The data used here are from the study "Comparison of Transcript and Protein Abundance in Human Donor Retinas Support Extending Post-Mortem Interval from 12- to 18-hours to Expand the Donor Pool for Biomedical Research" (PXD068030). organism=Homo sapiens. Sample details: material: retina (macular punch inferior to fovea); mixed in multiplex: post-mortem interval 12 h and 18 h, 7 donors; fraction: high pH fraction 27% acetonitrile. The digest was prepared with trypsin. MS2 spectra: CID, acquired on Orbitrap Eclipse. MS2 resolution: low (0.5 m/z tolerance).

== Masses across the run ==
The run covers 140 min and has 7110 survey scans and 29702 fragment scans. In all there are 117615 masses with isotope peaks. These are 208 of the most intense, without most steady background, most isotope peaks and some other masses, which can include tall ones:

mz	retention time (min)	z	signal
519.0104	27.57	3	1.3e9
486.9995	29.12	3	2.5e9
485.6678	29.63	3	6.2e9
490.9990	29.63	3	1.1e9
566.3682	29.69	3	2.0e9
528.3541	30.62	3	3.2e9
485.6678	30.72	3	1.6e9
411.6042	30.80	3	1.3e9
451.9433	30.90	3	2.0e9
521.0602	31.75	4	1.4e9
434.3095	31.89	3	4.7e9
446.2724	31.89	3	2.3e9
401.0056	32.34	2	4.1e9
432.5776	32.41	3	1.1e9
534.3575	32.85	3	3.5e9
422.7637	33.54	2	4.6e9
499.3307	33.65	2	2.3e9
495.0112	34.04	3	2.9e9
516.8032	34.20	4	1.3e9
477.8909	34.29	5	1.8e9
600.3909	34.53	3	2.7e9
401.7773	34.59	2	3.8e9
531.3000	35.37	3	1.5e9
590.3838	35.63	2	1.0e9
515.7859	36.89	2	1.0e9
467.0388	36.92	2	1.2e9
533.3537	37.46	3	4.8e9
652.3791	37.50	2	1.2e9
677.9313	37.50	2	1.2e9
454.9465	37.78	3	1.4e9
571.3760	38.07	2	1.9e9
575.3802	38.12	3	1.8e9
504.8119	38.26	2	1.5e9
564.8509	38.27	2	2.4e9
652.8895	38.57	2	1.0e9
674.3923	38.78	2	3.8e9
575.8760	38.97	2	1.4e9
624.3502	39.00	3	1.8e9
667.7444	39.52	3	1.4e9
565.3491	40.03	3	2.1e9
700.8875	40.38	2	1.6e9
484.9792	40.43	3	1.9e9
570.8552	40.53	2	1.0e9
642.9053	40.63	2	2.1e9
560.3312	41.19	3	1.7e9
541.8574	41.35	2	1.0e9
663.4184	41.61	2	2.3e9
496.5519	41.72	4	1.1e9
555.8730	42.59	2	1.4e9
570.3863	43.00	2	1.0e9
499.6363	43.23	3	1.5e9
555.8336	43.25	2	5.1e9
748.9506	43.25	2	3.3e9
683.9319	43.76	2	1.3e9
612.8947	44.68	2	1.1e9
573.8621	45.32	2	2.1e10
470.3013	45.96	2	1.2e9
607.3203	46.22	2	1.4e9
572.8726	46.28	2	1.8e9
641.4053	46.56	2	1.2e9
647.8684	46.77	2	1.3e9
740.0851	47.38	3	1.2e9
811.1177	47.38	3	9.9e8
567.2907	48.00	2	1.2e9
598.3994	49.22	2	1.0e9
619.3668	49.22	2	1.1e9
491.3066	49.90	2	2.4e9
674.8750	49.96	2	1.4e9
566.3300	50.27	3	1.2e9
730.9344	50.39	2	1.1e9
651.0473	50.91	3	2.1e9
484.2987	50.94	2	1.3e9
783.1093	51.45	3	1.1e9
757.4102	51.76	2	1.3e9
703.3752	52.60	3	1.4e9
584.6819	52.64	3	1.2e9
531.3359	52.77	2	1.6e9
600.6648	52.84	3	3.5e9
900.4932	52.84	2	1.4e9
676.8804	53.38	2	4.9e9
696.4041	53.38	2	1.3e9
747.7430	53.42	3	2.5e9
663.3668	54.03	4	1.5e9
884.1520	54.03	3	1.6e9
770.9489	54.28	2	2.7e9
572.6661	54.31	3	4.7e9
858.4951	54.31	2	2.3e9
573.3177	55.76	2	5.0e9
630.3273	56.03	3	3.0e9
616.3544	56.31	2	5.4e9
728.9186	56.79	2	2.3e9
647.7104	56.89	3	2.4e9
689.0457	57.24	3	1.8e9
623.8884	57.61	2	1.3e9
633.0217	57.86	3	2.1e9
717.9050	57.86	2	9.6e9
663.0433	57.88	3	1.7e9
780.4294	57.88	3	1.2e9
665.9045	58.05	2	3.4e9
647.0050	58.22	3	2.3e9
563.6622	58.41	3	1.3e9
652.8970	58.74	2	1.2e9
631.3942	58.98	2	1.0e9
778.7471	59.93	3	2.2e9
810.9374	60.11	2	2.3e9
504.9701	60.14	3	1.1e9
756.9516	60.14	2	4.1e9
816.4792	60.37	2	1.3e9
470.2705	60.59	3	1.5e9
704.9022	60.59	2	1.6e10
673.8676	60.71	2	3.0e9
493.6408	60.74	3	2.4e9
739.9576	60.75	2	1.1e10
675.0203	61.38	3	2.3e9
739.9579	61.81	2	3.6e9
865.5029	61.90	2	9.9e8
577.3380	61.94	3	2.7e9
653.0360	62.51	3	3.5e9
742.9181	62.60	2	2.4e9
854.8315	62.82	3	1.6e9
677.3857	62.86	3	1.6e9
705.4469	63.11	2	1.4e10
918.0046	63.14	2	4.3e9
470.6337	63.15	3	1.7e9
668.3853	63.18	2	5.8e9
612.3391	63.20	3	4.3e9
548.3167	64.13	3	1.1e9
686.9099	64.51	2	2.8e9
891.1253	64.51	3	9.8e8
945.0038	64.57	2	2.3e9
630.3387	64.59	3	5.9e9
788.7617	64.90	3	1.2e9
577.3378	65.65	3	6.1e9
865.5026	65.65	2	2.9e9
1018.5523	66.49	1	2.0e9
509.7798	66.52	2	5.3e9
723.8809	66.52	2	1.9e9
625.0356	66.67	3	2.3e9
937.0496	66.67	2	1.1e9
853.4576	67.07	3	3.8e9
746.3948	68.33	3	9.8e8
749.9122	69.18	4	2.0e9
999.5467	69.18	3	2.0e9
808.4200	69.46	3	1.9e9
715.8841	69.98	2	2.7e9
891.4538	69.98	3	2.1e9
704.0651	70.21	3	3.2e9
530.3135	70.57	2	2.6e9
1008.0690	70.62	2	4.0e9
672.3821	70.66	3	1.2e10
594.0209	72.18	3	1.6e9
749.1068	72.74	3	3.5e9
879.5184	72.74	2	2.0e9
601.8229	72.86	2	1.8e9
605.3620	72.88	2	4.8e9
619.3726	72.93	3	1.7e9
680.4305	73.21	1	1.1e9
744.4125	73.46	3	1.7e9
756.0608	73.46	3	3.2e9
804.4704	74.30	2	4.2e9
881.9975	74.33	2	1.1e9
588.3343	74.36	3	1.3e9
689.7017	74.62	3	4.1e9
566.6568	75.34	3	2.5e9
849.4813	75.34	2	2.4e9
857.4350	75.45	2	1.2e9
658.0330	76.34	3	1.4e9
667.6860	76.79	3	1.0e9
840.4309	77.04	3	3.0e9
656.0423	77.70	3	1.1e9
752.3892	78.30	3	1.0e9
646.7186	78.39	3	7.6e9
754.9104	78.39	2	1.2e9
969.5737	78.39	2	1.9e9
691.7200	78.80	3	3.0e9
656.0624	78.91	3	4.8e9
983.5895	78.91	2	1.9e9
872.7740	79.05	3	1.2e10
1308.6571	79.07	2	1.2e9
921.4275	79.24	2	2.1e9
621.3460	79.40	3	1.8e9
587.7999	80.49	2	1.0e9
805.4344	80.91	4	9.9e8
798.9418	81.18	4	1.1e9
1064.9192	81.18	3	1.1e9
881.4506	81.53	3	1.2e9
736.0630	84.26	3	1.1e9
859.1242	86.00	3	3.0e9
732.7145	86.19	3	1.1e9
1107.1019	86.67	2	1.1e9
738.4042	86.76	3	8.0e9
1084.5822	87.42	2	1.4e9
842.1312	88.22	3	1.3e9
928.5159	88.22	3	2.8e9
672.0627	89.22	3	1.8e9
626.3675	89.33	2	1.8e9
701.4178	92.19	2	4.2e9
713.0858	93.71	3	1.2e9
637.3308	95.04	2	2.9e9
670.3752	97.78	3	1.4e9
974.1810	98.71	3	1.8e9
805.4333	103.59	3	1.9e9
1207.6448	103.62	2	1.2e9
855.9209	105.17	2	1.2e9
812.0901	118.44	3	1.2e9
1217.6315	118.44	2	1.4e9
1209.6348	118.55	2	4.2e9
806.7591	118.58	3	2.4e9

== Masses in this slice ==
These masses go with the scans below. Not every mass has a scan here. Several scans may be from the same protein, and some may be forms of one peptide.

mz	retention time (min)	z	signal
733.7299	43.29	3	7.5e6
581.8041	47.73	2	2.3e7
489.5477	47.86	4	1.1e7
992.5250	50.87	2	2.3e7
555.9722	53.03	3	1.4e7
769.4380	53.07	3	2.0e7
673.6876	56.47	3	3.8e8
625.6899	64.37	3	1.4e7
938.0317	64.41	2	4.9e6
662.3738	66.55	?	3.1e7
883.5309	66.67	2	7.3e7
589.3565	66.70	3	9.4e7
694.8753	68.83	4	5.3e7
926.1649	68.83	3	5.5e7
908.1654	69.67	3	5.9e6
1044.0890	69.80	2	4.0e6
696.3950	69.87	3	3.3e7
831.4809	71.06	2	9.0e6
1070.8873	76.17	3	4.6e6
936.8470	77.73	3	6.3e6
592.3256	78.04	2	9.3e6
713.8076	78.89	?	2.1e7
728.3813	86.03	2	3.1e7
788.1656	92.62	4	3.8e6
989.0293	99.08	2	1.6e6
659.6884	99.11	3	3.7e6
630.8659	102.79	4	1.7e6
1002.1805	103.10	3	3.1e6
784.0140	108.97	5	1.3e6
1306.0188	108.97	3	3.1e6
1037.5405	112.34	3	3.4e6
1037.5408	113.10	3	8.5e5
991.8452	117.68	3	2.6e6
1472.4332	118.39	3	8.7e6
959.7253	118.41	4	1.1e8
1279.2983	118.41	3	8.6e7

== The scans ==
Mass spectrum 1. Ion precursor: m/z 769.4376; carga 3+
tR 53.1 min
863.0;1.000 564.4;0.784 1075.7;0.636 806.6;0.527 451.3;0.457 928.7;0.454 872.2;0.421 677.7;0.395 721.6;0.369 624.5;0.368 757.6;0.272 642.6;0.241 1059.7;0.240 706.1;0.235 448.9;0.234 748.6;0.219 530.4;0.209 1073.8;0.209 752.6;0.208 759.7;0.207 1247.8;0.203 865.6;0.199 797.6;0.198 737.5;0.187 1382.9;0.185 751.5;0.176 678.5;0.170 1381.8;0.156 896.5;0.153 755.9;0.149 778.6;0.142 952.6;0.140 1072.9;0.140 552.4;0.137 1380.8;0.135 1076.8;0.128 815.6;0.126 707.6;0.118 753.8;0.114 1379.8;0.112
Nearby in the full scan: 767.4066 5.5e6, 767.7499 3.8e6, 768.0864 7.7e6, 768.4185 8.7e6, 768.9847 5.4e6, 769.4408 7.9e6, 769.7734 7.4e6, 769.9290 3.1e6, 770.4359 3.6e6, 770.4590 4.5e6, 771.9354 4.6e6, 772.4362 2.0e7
Call: (tmtpro)-LLVEHYPEGVNAQTK(tmtpro) - 99%
From: Espin (ESPN, B1AK53)
Identified fragments:
  448.9 b5(2+)
  451.3 y1
  530.4 b6(2+)
  552.4 y2
  624.5 y9(2+)
  706.1 y10(2+)
  721.6 b10(2+)
  751.5 y4
  778.6 b11(2+)
  865.6 y5
  896.5 b5
  928.7 b14(2+)
  1059.7 b6
  1247.8 y9

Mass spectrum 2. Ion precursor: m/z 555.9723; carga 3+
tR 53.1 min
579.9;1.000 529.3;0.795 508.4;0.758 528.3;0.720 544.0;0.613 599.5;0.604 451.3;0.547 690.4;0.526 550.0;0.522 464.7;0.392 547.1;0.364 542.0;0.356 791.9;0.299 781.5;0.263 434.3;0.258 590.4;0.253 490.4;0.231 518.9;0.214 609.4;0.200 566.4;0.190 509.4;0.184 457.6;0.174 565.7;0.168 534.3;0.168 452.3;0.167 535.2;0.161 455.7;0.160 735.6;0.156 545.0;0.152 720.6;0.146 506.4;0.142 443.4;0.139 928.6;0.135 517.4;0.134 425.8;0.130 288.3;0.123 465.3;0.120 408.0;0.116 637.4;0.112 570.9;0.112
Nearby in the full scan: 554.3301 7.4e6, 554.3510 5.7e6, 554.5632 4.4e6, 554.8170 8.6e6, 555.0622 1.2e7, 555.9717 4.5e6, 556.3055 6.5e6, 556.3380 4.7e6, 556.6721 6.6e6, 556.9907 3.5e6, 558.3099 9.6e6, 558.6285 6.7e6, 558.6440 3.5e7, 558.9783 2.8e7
Call: (tmtpro)-LESFM(ox)ETGK(tmtpro) - 99%
From: Interferon-inducible double-stranded RNA-dependent protein kinase activator A (PRKRA, O75569)
Identified fragments:
  434.3 y1-NH3 or y5-H2O(2+)
  443.4 y5(2+)
  451.3 y1
  452.3 y1+i
  455.7 b5-H2O(2+)
  464.7 b5(2+)
  490.4 y2-H2O
  508.4 y2
  509.4 y2+i
  529.3 b6(2+)
  550.0 prec-H2O(3+)
  570.9 b7-H2O(2+)
  579.9 b7(2+)
  599.5 b8-H2O(2+)
  609.4 y3
  781.5 b4
  928.6 b5

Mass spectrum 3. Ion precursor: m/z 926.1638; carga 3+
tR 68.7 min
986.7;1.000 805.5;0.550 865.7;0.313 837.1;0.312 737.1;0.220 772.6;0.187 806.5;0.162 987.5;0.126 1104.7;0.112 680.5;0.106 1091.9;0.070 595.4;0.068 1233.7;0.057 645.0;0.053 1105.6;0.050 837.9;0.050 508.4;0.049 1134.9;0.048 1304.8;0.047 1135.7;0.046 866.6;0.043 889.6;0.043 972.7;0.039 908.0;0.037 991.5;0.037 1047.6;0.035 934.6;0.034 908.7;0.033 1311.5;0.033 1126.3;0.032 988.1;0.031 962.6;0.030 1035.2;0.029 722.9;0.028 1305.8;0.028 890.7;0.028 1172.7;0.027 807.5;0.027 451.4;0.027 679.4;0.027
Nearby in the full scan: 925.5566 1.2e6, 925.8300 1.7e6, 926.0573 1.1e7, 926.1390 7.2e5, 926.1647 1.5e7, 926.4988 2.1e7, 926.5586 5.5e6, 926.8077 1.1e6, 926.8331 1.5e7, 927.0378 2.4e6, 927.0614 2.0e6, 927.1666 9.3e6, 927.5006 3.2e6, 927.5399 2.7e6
Call: (tmtpro)-EGAQTSLHC(cam)ALAEGLEPLSGK(tmtpro) - 99%
From: Retinol dehydrogenase 12 (RDH12, Q96NR8)
Identified fragments:
  451.4 y1
  508.4 y2
  595.4 y3
  680.5 b10(2+)
  737.1 b11(2+)
  772.6 b12(2+)
  805.5 y5
  806.5 y5+i
  837.1 b13(2+)
  865.7 b14(2+)
  934.6 y6
  986.7 b16(2+)
  991.5 b7
  1047.6 y7
  1104.7 y8
  1105.6 y8+i
  1233.7 y9
  1304.8 y10
  1305.8 y10+i

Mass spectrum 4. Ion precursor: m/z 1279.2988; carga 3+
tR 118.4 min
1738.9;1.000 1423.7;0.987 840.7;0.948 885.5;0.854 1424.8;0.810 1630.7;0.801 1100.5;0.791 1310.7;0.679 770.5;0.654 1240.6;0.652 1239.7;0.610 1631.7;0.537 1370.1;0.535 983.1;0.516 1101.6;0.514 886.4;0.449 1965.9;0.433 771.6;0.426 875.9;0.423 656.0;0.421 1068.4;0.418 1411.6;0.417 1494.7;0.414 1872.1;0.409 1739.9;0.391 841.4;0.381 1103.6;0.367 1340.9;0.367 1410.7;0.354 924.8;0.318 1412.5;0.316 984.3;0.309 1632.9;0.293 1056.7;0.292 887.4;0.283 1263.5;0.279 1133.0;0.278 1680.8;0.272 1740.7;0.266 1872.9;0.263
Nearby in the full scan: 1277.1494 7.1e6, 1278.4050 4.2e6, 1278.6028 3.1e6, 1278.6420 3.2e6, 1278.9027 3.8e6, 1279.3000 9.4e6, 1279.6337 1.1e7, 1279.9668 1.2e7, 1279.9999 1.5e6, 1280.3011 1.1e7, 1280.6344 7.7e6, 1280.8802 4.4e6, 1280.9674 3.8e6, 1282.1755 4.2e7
Call: (tmtpro)-FDTEEEAIAIANAADVGLAGYFYSQDPAQIWR - 90%
From: Succinate-semialdehyde dehydrogenase, mitochondrial (ALDH5A1, P51649)
Identified fragments:
  770.5 y6
  885.5 y7
  886.4 y7+i
  983.1 b16(2+)
  1068.4 b18(2+)
  1100.5 y9
  1101.6 y9+i
  1103.6 b19(2+)
  1239.7 b8
  1263.5 y10 or y23(2+)
  1310.7 b9
  1410.7 y11
  1423.7 b10
  1424.8 b10+i
  1494.7 b11
  1630.7 y13
  1631.7 y13+i
  1872.1 y16
  1872.9 y16+i

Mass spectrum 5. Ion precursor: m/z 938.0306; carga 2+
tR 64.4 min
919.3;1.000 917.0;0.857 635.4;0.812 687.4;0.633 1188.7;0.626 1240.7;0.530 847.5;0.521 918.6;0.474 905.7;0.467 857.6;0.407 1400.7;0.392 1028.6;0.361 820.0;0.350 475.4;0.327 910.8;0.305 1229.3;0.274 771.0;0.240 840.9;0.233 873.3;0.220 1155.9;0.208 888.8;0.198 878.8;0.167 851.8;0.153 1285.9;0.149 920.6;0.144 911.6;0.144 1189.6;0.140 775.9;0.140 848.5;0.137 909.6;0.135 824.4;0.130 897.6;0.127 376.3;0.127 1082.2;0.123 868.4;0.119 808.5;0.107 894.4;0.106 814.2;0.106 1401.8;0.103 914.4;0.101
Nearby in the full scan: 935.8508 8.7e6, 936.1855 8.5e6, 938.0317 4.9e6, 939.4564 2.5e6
Call: (tmtpro)-AVPDPLMPDPSK(tmtpro) - 99%
From: Interferon-inducible double-stranded RNA-dependent protein kinase activator A (PRKRA, O75569)
Identified fragments:
  376.3 b1
  475.4 b2
  635.4 y3
  687.4 b4
  847.5 y5
  848.5 y5+i
  897.6 b6
  1028.6 b7
  1188.7 y8
  1189.6 y8+i
  1240.7 b9
  1400.7 y10
  1401.8 y10+i

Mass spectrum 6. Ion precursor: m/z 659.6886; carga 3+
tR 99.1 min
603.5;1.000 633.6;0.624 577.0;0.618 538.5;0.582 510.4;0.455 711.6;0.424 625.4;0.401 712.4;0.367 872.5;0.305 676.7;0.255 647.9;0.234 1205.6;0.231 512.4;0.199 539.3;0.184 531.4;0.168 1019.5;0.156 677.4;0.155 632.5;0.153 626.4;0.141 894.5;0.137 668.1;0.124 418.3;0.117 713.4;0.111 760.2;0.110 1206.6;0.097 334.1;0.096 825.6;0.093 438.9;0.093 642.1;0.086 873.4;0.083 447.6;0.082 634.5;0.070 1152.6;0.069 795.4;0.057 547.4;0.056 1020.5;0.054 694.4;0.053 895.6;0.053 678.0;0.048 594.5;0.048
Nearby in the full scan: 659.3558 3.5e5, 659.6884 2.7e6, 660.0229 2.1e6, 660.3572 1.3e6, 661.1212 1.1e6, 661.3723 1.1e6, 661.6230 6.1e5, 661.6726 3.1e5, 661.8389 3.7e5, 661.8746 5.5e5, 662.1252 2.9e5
Call: (tmtpro)-LFETVEELSSPLTAH - 99%
From: Retinoid isomerohydrolase (RPE65, Q16518)
Identified fragments:
  418.3 b1
  512.4 b6(2+)
  538.5 y5
  547.4 b2-H2O
  577.0 b7(2+)
  625.4 y6
  626.4 y6+i
  633.6 b8(2+)
  668.1 b9-H2O(2+)
  676.7 b9(2+)
  694.4 b3
  711.6 b10-H2O(2+)
  760.2 b11-H2O(2+)
  795.4 b4
  825.6 y8 or b12(2+)
  894.5 b5
  895.6 b5+i
  1152.6 b7

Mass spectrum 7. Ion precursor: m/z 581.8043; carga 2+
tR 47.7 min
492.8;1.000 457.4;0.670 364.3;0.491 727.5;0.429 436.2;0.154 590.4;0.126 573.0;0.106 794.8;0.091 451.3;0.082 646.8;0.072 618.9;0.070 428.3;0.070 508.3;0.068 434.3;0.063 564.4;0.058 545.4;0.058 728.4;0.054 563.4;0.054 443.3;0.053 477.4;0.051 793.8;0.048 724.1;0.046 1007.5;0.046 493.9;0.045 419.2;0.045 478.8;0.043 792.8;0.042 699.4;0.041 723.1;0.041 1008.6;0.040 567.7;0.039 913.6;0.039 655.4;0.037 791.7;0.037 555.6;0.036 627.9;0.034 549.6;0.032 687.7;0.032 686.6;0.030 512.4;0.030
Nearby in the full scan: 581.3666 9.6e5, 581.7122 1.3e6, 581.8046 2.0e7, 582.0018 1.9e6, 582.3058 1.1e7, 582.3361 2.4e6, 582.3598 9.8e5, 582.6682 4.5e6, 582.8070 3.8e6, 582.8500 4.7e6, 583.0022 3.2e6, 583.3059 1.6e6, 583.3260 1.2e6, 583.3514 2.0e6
Call: (tmtpro)-TALHWAC(cam) - 98%
From: 26S proteasome non-ATPase regulatory subunit 10 (PSMD10, O75832) (or a close relative)
Identified fragments:
  364.3 b4(2+)
  419.2 y3-NH3
  436.2 y3
  457.4 b5(2+)
  477.4 b2
  492.8 b6(2+)
  573.0 prec-H2O(2+)
  590.4 b3
  727.5 b4
  728.4 b4+i
  913.6 b5

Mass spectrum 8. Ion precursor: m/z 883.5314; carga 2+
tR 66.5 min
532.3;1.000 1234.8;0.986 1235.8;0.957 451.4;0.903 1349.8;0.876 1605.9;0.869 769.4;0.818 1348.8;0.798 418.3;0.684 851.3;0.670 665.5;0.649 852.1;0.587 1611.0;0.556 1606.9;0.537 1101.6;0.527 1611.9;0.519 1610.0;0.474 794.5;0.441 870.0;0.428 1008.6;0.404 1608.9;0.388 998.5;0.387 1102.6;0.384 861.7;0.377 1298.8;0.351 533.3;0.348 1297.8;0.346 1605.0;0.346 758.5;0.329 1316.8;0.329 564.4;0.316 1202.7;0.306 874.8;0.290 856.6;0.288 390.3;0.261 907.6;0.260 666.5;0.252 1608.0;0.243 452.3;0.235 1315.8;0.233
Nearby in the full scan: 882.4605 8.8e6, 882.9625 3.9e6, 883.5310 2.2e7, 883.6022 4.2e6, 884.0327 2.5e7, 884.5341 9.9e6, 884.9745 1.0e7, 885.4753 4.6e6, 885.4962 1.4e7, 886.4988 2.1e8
Call: (tmtpro)-INPETLETIK(tmtpro) - 99%
From: Retinoid isomerohydrolase (RPE65, Q16518)
Identified fragments:
  390.3 a1
  418.3 b1
  451.4 y1
  452.3 y1+i
  532.3 b2
  533.3 b2+i
  564.4 y2
  665.5 y3
  666.5 y3+i
  758.5 b4
  794.5 y4
  874.8 prec-H2O(2+)
  907.6 y5
  1008.6 y6
  1101.6 b7
  1102.6 b7+i
  1202.7 b8
  1234.8 y8
  1235.8 y8+i
  1315.8 b9
  1348.8 y9

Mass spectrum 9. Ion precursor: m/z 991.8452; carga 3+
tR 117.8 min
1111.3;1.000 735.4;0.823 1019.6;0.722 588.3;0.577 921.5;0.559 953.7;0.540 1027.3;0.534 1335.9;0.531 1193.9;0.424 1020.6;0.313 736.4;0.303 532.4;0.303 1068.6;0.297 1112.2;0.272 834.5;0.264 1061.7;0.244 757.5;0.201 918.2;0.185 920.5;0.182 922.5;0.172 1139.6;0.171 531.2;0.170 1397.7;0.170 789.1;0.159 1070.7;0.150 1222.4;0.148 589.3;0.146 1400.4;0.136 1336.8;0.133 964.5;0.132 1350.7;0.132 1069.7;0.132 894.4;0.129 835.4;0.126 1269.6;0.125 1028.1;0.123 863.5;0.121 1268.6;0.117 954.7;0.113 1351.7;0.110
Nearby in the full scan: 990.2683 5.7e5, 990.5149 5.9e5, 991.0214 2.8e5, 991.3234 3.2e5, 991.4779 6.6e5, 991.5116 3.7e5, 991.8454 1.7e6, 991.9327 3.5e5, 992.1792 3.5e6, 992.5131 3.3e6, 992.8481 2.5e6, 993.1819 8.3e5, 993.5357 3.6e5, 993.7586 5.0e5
Call: (tmtpro)-NLPQYVSN(deam)ELLEEAFSVFGQVER - 90%
From: Non-POU domain-containing octamer-binding protein (NONO, Q15233)
Identified fragments:
  531.2 y4
  532.4 b2
  588.3 y5
  589.3 y5+i
  735.4 y6
  736.4 y6+i
  757.5 b4
  789.1 b11(2+)
  834.5 y7
  835.4 y7+i
  918.2 b13(2+)
  920.5 b5
  921.5 y8
  922.5 y8+i
  953.7 b14(2+)
  1019.6 b6
  1020.6 b6+i
  1027.3 b15(2+) or y18(2+)
  1061.7 b16-H2O(2+)
  1068.6 y9
  1069.7 y9+i
  1070.7 b16(2+)
  1111.3 b17-H2O(2+)
  1139.6 y10
  1193.9 b18(2+)
  1222.4 b19(2+)
  1268.6 y11
  1335.9 b21(2+)
  1350.7 b9
  1351.7 b9+i
  1397.7 y12
  1400.4 b22(2+)

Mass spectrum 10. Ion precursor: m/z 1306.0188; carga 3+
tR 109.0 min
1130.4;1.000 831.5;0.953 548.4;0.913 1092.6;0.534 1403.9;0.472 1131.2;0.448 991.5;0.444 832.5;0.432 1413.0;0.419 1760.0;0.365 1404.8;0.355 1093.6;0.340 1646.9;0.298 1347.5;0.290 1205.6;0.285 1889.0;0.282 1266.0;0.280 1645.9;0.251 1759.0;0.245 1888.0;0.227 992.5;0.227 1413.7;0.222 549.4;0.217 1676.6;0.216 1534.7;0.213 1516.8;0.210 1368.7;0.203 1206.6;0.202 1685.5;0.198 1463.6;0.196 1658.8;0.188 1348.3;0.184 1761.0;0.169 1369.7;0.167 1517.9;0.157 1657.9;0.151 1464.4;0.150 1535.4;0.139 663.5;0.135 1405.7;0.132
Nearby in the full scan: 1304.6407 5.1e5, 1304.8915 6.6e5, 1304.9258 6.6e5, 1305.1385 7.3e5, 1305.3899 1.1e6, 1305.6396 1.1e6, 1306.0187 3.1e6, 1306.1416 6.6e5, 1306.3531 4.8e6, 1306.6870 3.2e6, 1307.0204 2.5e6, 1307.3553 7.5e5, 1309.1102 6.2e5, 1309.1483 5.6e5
Call: (tmtpro)-ITDNDIQSLVLEIEGTNVSTTYITC(cam)PADPK(tmtpro) - 90%
From: Cilia- and flagella-associated protein 20 (CFAP20, Q9Y6A4)
Identified fragments:
  548.4 y2
  549.4 y2+i
  663.5 y3
  831.5 y5
  832.5 y5+i
  991.5 y6
  992.5 y6+i
  1092.6 y7
  1093.6 y7+i
  1130.4 b18(2+)
  1205.6 y8
  1206.6 y8+i
  1347.5 b22-H2O(2+)
  1368.7 y9
  1369.7 y9+i
  1403.9 b10 or b23-H2O(2+)
  1413.0 b23(2+)
  1463.6 b24(2+)
  1516.8 b11
  1517.9 b11+i
  1645.9 b12
  1646.9 b12+i
  1657.9 y12
  1658.8 y12+i
  1759.0 b13
  1888.0 b14
  1889.0 b14+i

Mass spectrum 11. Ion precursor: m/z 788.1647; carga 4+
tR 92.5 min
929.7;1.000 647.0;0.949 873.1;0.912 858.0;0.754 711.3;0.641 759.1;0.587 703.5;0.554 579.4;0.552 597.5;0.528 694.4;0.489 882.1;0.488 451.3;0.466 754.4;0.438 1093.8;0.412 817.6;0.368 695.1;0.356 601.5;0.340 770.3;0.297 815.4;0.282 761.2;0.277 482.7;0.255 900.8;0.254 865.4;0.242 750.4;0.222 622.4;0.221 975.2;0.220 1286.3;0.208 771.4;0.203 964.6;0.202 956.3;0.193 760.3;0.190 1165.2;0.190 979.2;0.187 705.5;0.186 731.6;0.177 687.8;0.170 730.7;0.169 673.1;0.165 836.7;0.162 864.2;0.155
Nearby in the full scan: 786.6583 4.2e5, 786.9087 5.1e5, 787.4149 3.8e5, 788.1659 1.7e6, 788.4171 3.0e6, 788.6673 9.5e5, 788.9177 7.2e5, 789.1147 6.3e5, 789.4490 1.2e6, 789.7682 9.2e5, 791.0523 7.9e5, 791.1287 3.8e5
Call: (tmtpro)-FAVQDVNDVLDLEWDQHLEQK(tmtpro) - 99%
From: Nuclear pore complex protein Nup214 (NUP214, P35658)
Identified fragments:
  451.3 y1
  579.4 y2
  601.5 y7(2+)
  622.4 b3
  694.4 b10-H2O(2+) or y8(2+)
  703.5 b10(2+)
  750.4 b4
  759.1 y9(2+)
  761.2 b11(2+)
  815.4 y10(2+)
  817.6 b12(2+)
  865.4 b5
  873.1 y11(2+)
  882.1 b13(2+)
  929.7 y12(2+)
  964.6 b6
  975.2 b14(2+)
  979.2 y13(2+)
  1093.8 y15(2+)
  1165.2 b17(2+)
  1286.3 b19(2+)

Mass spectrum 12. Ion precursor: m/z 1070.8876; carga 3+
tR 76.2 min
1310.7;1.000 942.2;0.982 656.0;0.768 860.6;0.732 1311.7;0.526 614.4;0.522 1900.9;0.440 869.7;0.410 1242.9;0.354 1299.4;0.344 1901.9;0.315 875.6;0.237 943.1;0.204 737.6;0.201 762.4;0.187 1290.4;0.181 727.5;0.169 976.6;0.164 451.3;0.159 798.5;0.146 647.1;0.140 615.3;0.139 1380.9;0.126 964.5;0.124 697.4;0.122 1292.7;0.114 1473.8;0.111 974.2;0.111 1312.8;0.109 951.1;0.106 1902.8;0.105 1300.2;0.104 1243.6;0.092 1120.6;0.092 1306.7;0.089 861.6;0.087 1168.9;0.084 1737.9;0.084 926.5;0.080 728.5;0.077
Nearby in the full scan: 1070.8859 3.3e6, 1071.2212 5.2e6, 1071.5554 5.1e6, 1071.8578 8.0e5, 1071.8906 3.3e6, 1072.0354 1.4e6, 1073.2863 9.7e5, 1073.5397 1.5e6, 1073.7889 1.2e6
Call: (tmtpro)-NTEILTGSWSDQTYPEGTQAIYK(tmtpro) - 99%
From: Complement factor H (CFH, P08603)
Identified fragments:
  451.3 y1
  614.4 y2
  615.3 y2+i
  656.0 y9(2+)
  697.4 b10(2+)
  727.5 y3
  728.5 y3+i
  737.6 y10(2+)
  762.4 b4
  798.5 y4
  860.6 b13-H2O(2+)
  869.7 b13(2+)
  875.6 b5
  926.5 y5
  942.2 b14-H2O(2+)
  951.1 b14(2+)
  976.6 b6
  1120.6 b8
  1168.9 y18(2+)
  1242.9 b20(2+)
  1290.4 b21-H2O(2+)
  1292.7 y9-H2O
  1299.4 b21(2+)
  1306.7 b9
  1310.7 y9
  1311.7 y9+i
  1380.9 b22(2+)
  1473.8 y10
  1737.9 b13
  1900.9 b14
  1901.9 b14+i

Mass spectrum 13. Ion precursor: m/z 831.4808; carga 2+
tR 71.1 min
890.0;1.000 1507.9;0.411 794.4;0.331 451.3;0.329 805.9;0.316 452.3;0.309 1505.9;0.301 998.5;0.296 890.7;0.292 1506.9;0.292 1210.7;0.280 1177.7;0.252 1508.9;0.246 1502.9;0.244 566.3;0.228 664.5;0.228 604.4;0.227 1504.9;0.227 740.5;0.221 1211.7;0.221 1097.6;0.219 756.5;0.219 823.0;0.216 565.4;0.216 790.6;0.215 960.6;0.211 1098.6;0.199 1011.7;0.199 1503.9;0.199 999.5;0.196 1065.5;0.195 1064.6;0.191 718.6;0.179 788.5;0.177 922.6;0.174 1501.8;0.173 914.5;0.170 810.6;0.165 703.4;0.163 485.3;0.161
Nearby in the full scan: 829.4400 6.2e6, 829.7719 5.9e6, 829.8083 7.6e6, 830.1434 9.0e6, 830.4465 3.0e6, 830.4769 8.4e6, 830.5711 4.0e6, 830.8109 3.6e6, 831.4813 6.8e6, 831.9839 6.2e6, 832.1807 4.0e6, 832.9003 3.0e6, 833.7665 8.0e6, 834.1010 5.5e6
Call: (tmtpro)-FLVEEAALPAAAR - 99%
From: Espin (ESPN, B1AK53)
Identified fragments:
  485.3 y5
  565.4 b2
  664.5 b3
  740.5 y8
  922.6 b5
  998.5 y10
  999.5 y10+i
  1064.6 b7
  1097.6 y11
  1177.7 b8
  1210.7 y12
  1211.7 y12+i

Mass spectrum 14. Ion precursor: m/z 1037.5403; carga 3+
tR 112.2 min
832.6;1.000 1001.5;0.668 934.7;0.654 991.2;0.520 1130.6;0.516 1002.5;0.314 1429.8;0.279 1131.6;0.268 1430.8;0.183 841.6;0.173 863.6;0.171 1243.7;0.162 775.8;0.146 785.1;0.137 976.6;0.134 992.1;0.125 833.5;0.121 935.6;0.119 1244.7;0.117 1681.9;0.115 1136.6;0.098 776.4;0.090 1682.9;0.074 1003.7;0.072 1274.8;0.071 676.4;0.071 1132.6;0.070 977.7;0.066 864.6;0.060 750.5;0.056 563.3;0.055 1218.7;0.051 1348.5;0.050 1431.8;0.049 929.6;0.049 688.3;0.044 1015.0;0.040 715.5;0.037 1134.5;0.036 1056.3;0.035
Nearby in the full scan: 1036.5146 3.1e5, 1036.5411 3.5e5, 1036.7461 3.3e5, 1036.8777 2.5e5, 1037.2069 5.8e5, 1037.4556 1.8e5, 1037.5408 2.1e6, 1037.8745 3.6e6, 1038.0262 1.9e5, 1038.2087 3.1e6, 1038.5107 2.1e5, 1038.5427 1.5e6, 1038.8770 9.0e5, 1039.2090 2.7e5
Call: (tmtpro)-TTATAILC(cam)SDETIWLEPEVLFSGPR - 90%
From: Retinoid isomerohydrolase (RPE65, Q16518)
Identified fragments:
  563.3 y5
  676.4 y6
  715.5 y12(2+)
  750.5 b5
  775.8 b12-H2O(2+)
  785.1 b12(2+)
  832.6 b13-H2O(2+)
  841.6 b13(2+)
  863.6 b6
  864.6 b6+i
  934.7 b14(2+)
  976.6 b7
  977.7 b7+i
  991.2 b15(2+)
  1001.5 y9
  1002.5 y9+i
  1130.6 y10
  1131.6 y10+i
  1136.6 b8
  1243.7 y11
  1244.7 y11+i
  1274.8 b20(2+)
  1348.5 b21(2+)
  1429.8 y12
  1430.8 y12+i
  1681.9 b13
  1682.9 b13+i

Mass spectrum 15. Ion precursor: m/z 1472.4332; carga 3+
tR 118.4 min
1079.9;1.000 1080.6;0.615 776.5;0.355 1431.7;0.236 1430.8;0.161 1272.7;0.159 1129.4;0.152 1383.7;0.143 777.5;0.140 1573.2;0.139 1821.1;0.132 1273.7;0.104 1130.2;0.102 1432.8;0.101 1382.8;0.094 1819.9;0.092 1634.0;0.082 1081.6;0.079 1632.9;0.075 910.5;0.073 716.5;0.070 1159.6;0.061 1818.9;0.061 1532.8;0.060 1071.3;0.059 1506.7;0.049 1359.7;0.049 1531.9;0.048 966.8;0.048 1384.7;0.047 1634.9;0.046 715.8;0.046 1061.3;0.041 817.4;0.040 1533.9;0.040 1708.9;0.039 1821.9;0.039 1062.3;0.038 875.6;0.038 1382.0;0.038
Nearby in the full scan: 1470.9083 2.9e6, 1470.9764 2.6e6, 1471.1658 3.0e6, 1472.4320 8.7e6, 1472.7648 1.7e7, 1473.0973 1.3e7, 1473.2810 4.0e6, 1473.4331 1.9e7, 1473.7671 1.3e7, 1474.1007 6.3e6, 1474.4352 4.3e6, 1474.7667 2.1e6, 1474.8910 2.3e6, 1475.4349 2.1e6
Call: (tmtpro)-ELQQENIISFFEDNFVPEISVTTPSQNEVPEVK(tmtpro) - 90%
From: Amphiphysin (AMPH, P49418)
Identified fragments:
  715.8 y10(2+)
  776.5 y4
  777.5 y4+i
  875.6 y5
  966.8 y15(2+)
  1079.9 y17(2+)
  1129.4 y18(2+) or b16(2+)
  1159.6 b7
  1272.7 b8
  1273.7 b8+i
  1359.7 b9
  1382.0 y22(2+)
  1383.7 b21-H2O(2+) or b21-NH3(2+)
  1430.8 y10
  1506.7 b10
  1531.9 y11
  1532.8 b24-H2O(2+)
  1632.9 y12
  1634.0 y12+i
  1818.9 y14

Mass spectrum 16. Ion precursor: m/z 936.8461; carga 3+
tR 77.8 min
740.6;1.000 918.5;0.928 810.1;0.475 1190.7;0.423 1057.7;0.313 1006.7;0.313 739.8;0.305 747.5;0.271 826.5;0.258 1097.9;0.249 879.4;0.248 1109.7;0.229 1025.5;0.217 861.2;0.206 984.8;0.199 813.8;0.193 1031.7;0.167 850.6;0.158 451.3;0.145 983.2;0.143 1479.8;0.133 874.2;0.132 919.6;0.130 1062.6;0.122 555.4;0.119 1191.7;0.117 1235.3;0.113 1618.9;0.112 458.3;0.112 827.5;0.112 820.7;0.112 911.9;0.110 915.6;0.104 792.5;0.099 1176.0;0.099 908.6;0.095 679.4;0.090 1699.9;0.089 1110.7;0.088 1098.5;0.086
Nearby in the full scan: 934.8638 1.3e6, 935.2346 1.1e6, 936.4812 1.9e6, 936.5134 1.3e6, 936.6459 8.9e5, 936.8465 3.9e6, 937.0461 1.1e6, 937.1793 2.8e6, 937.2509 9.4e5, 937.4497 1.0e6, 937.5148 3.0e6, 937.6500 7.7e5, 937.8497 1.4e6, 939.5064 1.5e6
Call: (tmtpro)-SGIGQPAFQPDSPLPSVSPALSPVR - 90%
From: Espin (ESPN, B1AK53)
Identified fragments:
  458.3 y4
  555.4 y11(2+)
  747.5 b5
  810.1 y16(2+)
  826.5 y8
  850.6 b14(2+)
  874.2 y17(2+)
  908.6 y9-NH3
  915.6 b7
  983.2 y19(2+) or b17-H2O(2+)
  1031.7 y20(2+)
  1062.6 b8
  1109.7 y11
  1110.7 y11+i
  1176.0 b21(2+)
  1190.7 b9
  1191.7 b9+i
  1618.9 y16
  1699.9 b14

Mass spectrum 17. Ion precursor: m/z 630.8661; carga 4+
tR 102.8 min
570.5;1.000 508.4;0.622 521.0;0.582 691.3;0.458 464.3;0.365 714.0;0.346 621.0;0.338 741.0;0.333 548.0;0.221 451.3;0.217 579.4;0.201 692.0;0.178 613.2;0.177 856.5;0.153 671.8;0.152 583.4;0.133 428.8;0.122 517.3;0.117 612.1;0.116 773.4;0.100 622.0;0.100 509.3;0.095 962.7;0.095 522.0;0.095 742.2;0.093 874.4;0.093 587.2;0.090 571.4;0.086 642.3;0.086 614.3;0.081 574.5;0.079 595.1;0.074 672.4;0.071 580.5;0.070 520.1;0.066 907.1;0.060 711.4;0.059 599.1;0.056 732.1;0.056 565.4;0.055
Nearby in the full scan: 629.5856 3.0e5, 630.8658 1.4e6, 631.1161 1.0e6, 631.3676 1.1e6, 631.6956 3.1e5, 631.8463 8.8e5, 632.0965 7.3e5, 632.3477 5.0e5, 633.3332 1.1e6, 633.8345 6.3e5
Call: (tmtpro)-VLPLEALVTDAGEVTEAGK(tmtpro) - 99%
From: Stalled ribosome sensor GCN1 (GCN1, Q92616)
Identified fragments:
  451.3 y1
  464.3 b6(2+)
  508.4 y2
  509.3 y2+i
  517.3 b2
  521.0 b7(2+)
  548.0 y8(2+)
  570.5 b8(2+)
  574.5 y9-H2O(2+)
  579.4 y3
  580.5 y3+i
  583.4 y9(2+)
  612.1 b9-H2O(2+)
  621.0 b9(2+)
  691.3 y11(2+)
  714.0 b11(2+)
  741.0 y12(2+)
  856.5 b5 or b14(2+)
  907.1 b15(2+)
  962.7 b16-H2O(2+)

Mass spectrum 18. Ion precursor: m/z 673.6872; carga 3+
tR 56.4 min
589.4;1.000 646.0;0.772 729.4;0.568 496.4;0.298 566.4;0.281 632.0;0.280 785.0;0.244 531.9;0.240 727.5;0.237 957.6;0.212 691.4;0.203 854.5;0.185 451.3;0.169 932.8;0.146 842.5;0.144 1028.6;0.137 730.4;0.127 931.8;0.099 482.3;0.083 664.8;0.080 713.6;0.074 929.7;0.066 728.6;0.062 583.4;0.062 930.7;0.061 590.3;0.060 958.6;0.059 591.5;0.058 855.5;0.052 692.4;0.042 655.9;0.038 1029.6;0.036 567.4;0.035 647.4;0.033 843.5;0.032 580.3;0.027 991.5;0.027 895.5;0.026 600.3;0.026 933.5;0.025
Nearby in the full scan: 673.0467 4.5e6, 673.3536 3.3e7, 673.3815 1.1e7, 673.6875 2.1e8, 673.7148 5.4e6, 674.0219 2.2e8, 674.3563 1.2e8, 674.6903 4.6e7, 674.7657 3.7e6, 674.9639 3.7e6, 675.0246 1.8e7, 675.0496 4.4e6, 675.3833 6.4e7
Call: (tmtpro)-WAEYHADIYDK(tmtpro) - 99%
From: 14 kDa phosphohistidine phosphatase (PHPT1, Q9NRX4)
Identified fragments:
  451.3 y1
  496.4 b5(2+)
  531.9 b6(2+)
  566.4 y2
  567.4 y2+i
  580.3 b7-H2O(2+)
  583.4 y7(2+)
  589.4 b7(2+)
  646.0 b8(2+)
  655.9 y8-H2O(2+)
  664.8 y8(2+)
  691.4 b3
  692.4 b3+i
  727.5 b9(2+)
  729.4 y3
  730.4 y3+i
  785.0 b10(2+)
  842.5 y4
  843.5 y4+i
  854.5 b4
  855.5 b4+i
  957.6 y5
  958.6 y5+i
  991.5 b5
  1028.6 y6
  1029.6 y6+i

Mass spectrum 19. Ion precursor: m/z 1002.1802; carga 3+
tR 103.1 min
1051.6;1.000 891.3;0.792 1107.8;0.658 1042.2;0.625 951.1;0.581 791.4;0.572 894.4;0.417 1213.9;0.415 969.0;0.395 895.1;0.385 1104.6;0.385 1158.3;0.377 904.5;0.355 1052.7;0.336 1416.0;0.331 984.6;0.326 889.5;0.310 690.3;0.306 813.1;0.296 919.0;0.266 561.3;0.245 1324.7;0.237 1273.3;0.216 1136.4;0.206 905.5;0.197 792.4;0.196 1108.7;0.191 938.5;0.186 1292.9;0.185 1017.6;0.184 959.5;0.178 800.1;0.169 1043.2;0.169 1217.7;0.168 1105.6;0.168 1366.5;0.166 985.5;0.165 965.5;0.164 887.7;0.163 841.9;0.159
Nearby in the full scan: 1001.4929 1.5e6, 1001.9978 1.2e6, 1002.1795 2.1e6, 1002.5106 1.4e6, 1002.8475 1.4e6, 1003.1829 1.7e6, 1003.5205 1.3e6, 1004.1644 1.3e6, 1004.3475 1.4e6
Call: (tmtpro)-NDYQLIC(cam)IQDGYLSLLTETGEVR - 90%
From: Eukaryotic translation initiation factor 5A-2 (EIF5A2, Q9GZV4)
Identified fragments:
  561.3 y5
  690.3 y6
  791.4 y7
  792.4 y7+i
  813.1 b11(2+)
  894.4 b12(2+)
  904.5 y8
  905.5 y8+i
  938.5 b5
  951.1 b13(2+)
  1017.6 y9
  1042.2 b15-H2O(2+)
  1051.6 b6
  1052.7 b6+i
  1104.6 y10
  1105.6 y10+i
  1107.8 b16(2+)
  1158.3 b17(2+)
  1213.9 b18-H2O(2+)
  1217.7 y11
  1273.3 b19(2+)
  1324.7 b8
  1366.5 b21(2+)
  1416.0 b22(2+)

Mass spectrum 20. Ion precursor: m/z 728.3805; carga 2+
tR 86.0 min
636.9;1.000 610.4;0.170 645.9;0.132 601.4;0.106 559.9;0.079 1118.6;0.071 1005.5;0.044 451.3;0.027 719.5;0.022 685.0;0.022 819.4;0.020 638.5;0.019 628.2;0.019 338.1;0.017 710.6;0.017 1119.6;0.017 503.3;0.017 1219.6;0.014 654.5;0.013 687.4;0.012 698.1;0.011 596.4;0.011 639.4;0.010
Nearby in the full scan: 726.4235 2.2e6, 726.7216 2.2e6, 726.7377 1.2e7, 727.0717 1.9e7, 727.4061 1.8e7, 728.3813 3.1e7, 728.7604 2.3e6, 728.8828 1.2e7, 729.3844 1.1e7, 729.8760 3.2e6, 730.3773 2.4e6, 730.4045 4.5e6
Call: (tmtpro)-NQGNTWLTAF - 85% / none of these - 15%
From: Alpha-2-macroglobulin (A2M, P01023) (or a close relative)
Identified fragments:
  338.1 y3
  451.3 y4
  719.5 prec-H2O(2+)
  819.4 b5
  1005.5 b6
  1118.6 b7
  1119.6 b7+i
  1219.6 b8

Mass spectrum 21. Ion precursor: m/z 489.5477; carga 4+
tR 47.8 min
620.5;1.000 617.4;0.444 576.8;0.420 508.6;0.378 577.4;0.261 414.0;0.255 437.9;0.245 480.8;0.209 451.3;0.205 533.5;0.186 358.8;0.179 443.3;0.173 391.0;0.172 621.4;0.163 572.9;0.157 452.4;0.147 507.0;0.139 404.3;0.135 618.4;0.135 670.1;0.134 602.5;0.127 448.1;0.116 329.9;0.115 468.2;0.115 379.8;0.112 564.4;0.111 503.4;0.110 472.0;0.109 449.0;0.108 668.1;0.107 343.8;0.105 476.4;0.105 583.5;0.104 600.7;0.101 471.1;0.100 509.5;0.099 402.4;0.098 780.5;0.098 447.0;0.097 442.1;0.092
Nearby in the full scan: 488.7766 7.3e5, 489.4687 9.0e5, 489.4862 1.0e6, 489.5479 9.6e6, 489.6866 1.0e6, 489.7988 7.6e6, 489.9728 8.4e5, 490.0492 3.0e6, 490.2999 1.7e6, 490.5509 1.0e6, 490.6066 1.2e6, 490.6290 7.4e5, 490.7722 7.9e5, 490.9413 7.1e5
Call: (tmtpro)-VVNVSSVAHHIGK(tmtpro) - 99%
From: Retinol dehydrogenase 12 (RDH12, Q96NR8)
Identified fragments:
  404.3 b1
  451.3 y1
  503.4 b2
  533.5 y7(2+)
  576.8 y8(2+)
  617.4 b3
  618.4 b3+i
  620.5 y9(2+)
  668.1 b10(2+)
  670.1 y10(2+)

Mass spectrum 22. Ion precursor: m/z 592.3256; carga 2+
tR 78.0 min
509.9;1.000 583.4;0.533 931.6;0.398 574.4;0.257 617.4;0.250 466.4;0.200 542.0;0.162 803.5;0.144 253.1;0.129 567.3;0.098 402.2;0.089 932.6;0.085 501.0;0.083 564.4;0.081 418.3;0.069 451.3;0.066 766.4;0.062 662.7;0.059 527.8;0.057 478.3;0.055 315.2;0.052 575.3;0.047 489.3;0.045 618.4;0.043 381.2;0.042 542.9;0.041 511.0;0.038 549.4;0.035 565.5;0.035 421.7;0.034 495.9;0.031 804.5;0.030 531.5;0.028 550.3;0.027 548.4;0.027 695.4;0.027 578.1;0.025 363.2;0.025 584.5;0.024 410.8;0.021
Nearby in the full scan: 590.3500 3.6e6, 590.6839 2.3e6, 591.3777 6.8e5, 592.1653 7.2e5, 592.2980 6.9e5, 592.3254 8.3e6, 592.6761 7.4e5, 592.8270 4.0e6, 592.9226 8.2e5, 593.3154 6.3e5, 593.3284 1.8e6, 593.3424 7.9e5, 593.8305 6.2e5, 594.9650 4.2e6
Call: (tmtpro)-IAQWQSF - 99%
From: Alpha-2-macroglobulin (A2M, P01023)
Identified fragments:
  253.1 y2
  363.2 y3-H2O
  381.2 y3
  418.3 b1
  489.3 b2
  567.3 y4
  583.4 prec-H2O(2+)
  617.4 b3
  618.4 b3+i
  695.4 y5
  766.4 y6
  803.5 b4
  804.5 b4+i
  931.6 b5
  932.6 b5+i

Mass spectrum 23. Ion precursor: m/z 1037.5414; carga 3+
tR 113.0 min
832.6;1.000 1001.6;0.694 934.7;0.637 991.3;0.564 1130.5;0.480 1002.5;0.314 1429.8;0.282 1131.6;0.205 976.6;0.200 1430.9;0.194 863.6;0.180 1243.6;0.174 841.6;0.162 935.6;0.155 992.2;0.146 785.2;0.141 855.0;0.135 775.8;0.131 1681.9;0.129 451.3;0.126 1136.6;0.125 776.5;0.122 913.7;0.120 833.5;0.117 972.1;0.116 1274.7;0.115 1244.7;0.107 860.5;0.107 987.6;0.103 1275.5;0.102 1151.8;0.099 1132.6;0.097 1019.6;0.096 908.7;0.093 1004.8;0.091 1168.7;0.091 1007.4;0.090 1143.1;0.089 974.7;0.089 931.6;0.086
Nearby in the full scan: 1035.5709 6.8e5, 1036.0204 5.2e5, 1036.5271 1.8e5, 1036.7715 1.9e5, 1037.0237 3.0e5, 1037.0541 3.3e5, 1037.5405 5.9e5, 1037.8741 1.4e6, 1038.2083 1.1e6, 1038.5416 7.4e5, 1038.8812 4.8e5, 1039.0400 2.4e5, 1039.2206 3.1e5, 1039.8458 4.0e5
Same precursor as scan 14. The peaks in common include that scan's b13(2+), b14(2+), b15(2+), b20(2+), y9, y10, y11 and y12.
Call: (tmtpro)-TTATAILC(cam)SDETIWLEPEVLFSGPR - 90%
From: Retinoid isomerohydrolase (RPE65, Q16518)
Identified fragments:
  775.8 b12-H2O(2+)
  785.2 b12(2+)
  832.6 b13-H2O(2+)
  841.6 b13(2+)
  863.6 b6
  934.7 b14(2+)
  976.6 b7
  991.3 b15(2+)
  1001.6 y9
  1002.5 y9+i
  1130.5 y10
  1131.6 y10+i
  1136.6 b8
  1168.7 b18(2+)
  1243.6 y11
  1244.7 y11+i
  1274.7 b20(2+)
  1429.8 y12
  1430.9 y12+i
  1681.9 b13

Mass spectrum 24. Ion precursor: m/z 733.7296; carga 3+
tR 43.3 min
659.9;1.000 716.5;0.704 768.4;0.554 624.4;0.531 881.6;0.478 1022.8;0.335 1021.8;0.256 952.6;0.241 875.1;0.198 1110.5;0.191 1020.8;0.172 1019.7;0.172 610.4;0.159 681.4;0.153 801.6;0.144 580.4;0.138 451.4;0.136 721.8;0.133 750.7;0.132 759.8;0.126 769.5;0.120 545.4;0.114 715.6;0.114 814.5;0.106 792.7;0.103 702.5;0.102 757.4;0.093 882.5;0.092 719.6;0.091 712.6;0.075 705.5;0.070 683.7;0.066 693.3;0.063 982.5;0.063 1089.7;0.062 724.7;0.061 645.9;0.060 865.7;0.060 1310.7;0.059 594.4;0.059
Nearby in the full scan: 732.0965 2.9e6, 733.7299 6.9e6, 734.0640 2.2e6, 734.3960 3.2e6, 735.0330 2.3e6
Call: (tmtpro)-SMAYGPAQHAISTEK(tmtpro) - 99%
From: 14 kDa phosphohistidine phosphatase (PHPT1, Q9NRX4)
Identified fragments:
  451.4 y1
  545.4 y7(2+)
  580.4 y2
  594.4 b3
  624.4 b9(2+)
  659.9 b10(2+)
  681.4 y3
  693.3 y10(2+)
  716.5 b11(2+)
  721.8 y11(2+)
  757.4 b4
  759.8 b12(2+)
  768.4 y4
  769.5 y4+i
  801.6 b13-H2O(2+)
  814.5 b5
  875.1 b14(2+)
  881.6 y5
  882.5 y5+i
  952.6 y6
  982.5 b7
  1089.7 y7
  1110.5 b8

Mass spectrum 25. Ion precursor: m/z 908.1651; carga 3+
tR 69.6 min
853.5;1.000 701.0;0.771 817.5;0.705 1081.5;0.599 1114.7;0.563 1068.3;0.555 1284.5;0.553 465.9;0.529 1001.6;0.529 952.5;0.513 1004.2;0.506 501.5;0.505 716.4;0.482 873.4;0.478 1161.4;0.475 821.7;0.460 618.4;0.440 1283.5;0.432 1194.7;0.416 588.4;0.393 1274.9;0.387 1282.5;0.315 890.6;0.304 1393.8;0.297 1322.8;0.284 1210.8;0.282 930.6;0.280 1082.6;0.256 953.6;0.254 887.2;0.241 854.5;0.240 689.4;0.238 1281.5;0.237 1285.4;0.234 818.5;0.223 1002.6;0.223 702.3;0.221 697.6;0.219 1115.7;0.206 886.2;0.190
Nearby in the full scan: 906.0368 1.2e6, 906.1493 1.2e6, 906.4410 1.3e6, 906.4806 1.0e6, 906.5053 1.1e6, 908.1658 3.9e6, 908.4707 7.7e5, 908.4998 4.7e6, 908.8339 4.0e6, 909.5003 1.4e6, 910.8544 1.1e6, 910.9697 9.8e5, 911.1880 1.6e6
Call: (tmtpro)-ELAAQLALSQAQLEVHQGEVQR - 99%
From: FYVE and coiled-coil domain-containing protein 1 (FYCO1, Q9BQS8)
Identified fragments:
  588.4 y5
  618.4 b3
  689.4 b4
  697.6 y12(2+)
  701.0 b11(2+)
  716.4 y6
  817.5 b5
  818.5 b5+i
  821.7 b13(2+)
  853.5 y7
  854.5 y7+i
  886.2 b14(2+)
  930.6 b6
  952.5 y8
  1001.6 b7
  1002.6 b7+i
  1004.2 b16(2+)
  1068.3 b17(2+)
  1081.5 y9
  1082.6 y9+i
  1114.7 b8
  1115.7 b8+i
  1161.4 b19(2+)
  1194.7 y10
  1210.8 b20(2+)
  1274.9 b21(2+)
  1322.8 y11
  1393.8 y12

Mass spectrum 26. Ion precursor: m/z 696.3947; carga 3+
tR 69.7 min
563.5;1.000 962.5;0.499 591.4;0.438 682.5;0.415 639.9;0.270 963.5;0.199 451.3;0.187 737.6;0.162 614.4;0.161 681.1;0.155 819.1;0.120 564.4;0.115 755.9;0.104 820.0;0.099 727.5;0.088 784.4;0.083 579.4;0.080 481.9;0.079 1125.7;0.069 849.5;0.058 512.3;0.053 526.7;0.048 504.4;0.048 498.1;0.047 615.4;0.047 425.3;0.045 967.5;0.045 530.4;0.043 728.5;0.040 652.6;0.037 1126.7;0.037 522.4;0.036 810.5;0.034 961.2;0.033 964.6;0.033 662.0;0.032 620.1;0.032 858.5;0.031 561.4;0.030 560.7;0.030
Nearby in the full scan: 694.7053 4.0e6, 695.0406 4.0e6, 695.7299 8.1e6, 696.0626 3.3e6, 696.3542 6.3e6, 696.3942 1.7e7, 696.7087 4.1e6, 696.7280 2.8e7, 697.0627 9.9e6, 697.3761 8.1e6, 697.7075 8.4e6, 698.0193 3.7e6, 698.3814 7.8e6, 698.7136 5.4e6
Call: (tmtpro)-EASQELPPGFLYK(tmtpro) - 90%
From: Amphiphysin (AMPH, P49418)
Identified fragments:
  451.3 y1
  481.9 b6(2+)
  530.4 b7(2+)
  563.5 y7(2+)
  614.4 y2
  615.4 y2+i
  620.1 y8(2+)
  681.1 b10(2+)
  727.5 y3
  737.6 b11(2+)
  819.1 b12(2+)
  849.5 b5
  962.5 b6
  963.5 b6+i
  1125.7 y7
  1126.7 y7+i

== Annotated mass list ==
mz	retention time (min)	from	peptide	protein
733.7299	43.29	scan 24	(tmtpro)-SMAYGPAQHAISTEK(tmtpro)	PHPT1
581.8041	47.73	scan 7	(tmtpro)-TALHWAC(cam)	PSMD10 (or a close relative)
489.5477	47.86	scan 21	(tmtpro)-VVNVSSVAHHIGK(tmtpro)	RDH12
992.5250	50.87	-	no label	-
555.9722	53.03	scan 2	(tmtpro)-LESFM(ox)ETGK(tmtpro)	PRKRA
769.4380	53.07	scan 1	(tmtpro)-LLVEHYPEGVNAQTK(tmtpro)	ESPN
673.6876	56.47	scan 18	(tmtpro)-WAEYHADIYDK(tmtpro)	PHPT1
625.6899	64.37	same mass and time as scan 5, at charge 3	(tmtpro)-AVPDPLMPDPSK(tmtpro)	PRKRA
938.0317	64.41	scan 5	(tmtpro)-AVPDPLMPDPSK(tmtpro)	PRKRA
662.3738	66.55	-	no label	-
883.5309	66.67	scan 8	(tmtpro)-INPETLETIK(tmtpro)	RPE65
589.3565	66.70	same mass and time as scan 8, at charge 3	(tmtpro)-INPETLETIK(tmtpro)	RPE65
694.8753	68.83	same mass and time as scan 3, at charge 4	(tmtpro)-EGAQTSLHC(cam)ALAEGLEPLSGK(tmtpro)	RDH12
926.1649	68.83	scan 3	(tmtpro)-EGAQTSLHC(cam)ALAEGLEPLSGK(tmtpro)	RDH12
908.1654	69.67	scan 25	(tmtpro)-ELAAQLALSQAQLEVHQGEVQR	FYCO1
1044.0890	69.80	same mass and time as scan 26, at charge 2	(tmtpro)-EASQELPPGFLYK(tmtpro)	AMPH
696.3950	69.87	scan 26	(tmtpro)-EASQELPPGFLYK(tmtpro)	AMPH
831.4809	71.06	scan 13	(tmtpro)-FLVEEAALPAAAR	ESPN
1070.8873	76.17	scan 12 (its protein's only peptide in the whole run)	(tmtpro)-NTEILTGSWSDQTYPEGTQAIYK(tmtpro)	CFH (rests on one peptide)
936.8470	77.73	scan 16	(tmtpro)-SGIGQPAFQPDSPLPSVSPALSPVR	ESPN
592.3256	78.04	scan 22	(tmtpro)-IAQWQSF	A2M
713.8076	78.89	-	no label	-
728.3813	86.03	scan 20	(tmtpro)-NQGNTWLTAF	A2M (or a close relative)
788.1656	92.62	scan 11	(tmtpro)-FAVQDVNDVLDLEWDQHLEQK(tmtpro)	NUP214
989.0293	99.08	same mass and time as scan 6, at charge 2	(tmtpro)-LFETVEELSSPLTAH	RPE65
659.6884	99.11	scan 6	(tmtpro)-LFETVEELSSPLTAH	RPE65
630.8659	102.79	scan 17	(tmtpro)-VLPLEALVTDAGEVTEAGK(tmtpro)	GCN1
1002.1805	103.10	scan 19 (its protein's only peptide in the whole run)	(tmtpro)-NDYQLIC(cam)IQDGYLSLLTETGEVR	EIF5A2 (rests on one peptide)
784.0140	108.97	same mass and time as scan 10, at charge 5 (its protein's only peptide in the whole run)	(tmtpro)-ITDNDIQSLVLEIEGTNVSTTYITC(cam)PADPK(tmtpro)	CFAP20 (rests on one peptide)
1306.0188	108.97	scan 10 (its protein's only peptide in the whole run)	(tmtpro)-ITDNDIQSLVLEIEGTNVSTTYITC(cam)PADPK(tmtpro)	CFAP20 (rests on one peptide)
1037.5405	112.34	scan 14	(tmtpro)-TTATAILC(cam)SDETIWLEPEVLFSGPR	RPE65
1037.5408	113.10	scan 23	(tmtpro)-TTATAILC(cam)SDETIWLEPEVLFSGPR	RPE65
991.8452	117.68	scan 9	(tmtpro)-NLPQYVSN(deam)ELLEEAFSVFGQVER	NONO
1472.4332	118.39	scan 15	(tmtpro)-ELQQENIISFFEDNFVPEISVTTPSQNEVPEVK(tmtpro)	AMPH
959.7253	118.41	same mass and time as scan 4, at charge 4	(tmtpro)-FDTEEEAIAIANAADVGLAGYFYSQDPAQIWR	ALDH5A1
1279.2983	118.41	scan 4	(tmtpro)-FDTEEEAIAIANAADVGLAGYFYSQDPAQIWR	ALDH5A1

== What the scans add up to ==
- Scans 1, 13 and 16: 3 peptides of Espin (ESPN, B1AK53). These scans cover residues 54-66, 156-170 and 679-703 of its 854 residues.
- Scans 2 and 5: 2 peptides of Interferon-inducible double-stranded RNA-dependent protein kinase activator A (PRKRA, O75569). These scans cover residues 108-119 and 165-173 of its 313 residues.
- Scans 3 and 21: 2 peptides of Retinol dehydrogenase 12 (RDH12, Q96NR8). These scans cover residues 170-182 and 260-280 of its 316 residues.
- Scans 6, 8, 14 and 23: 3 peptides of Retinoid isomerohydrolase (RPE65, Q16518). These scans cover residues 15-29, 155-164 and 389-413 of its 533 residues.
- Scans 15 and 26: 2 peptides of Amphiphysin (AMPH, P49418). These scans cover residues 314-346 and 614-626 of its 695 residues.
- Scans 18 and 24: 2 peptides of 14 kDa phosphohistidine phosphatase (PHPT1, Q9NRX4). These scans cover residues 49-59 and 94-108 of its 125 residues.
- Scans 20 and 22: 2 peptides of Alpha-2-macroglobulin (A2M, P01023). These scans cover residues 175-181 and 1035-1044 of its 1474 residues. 1 of the peptides could also come from a close relative.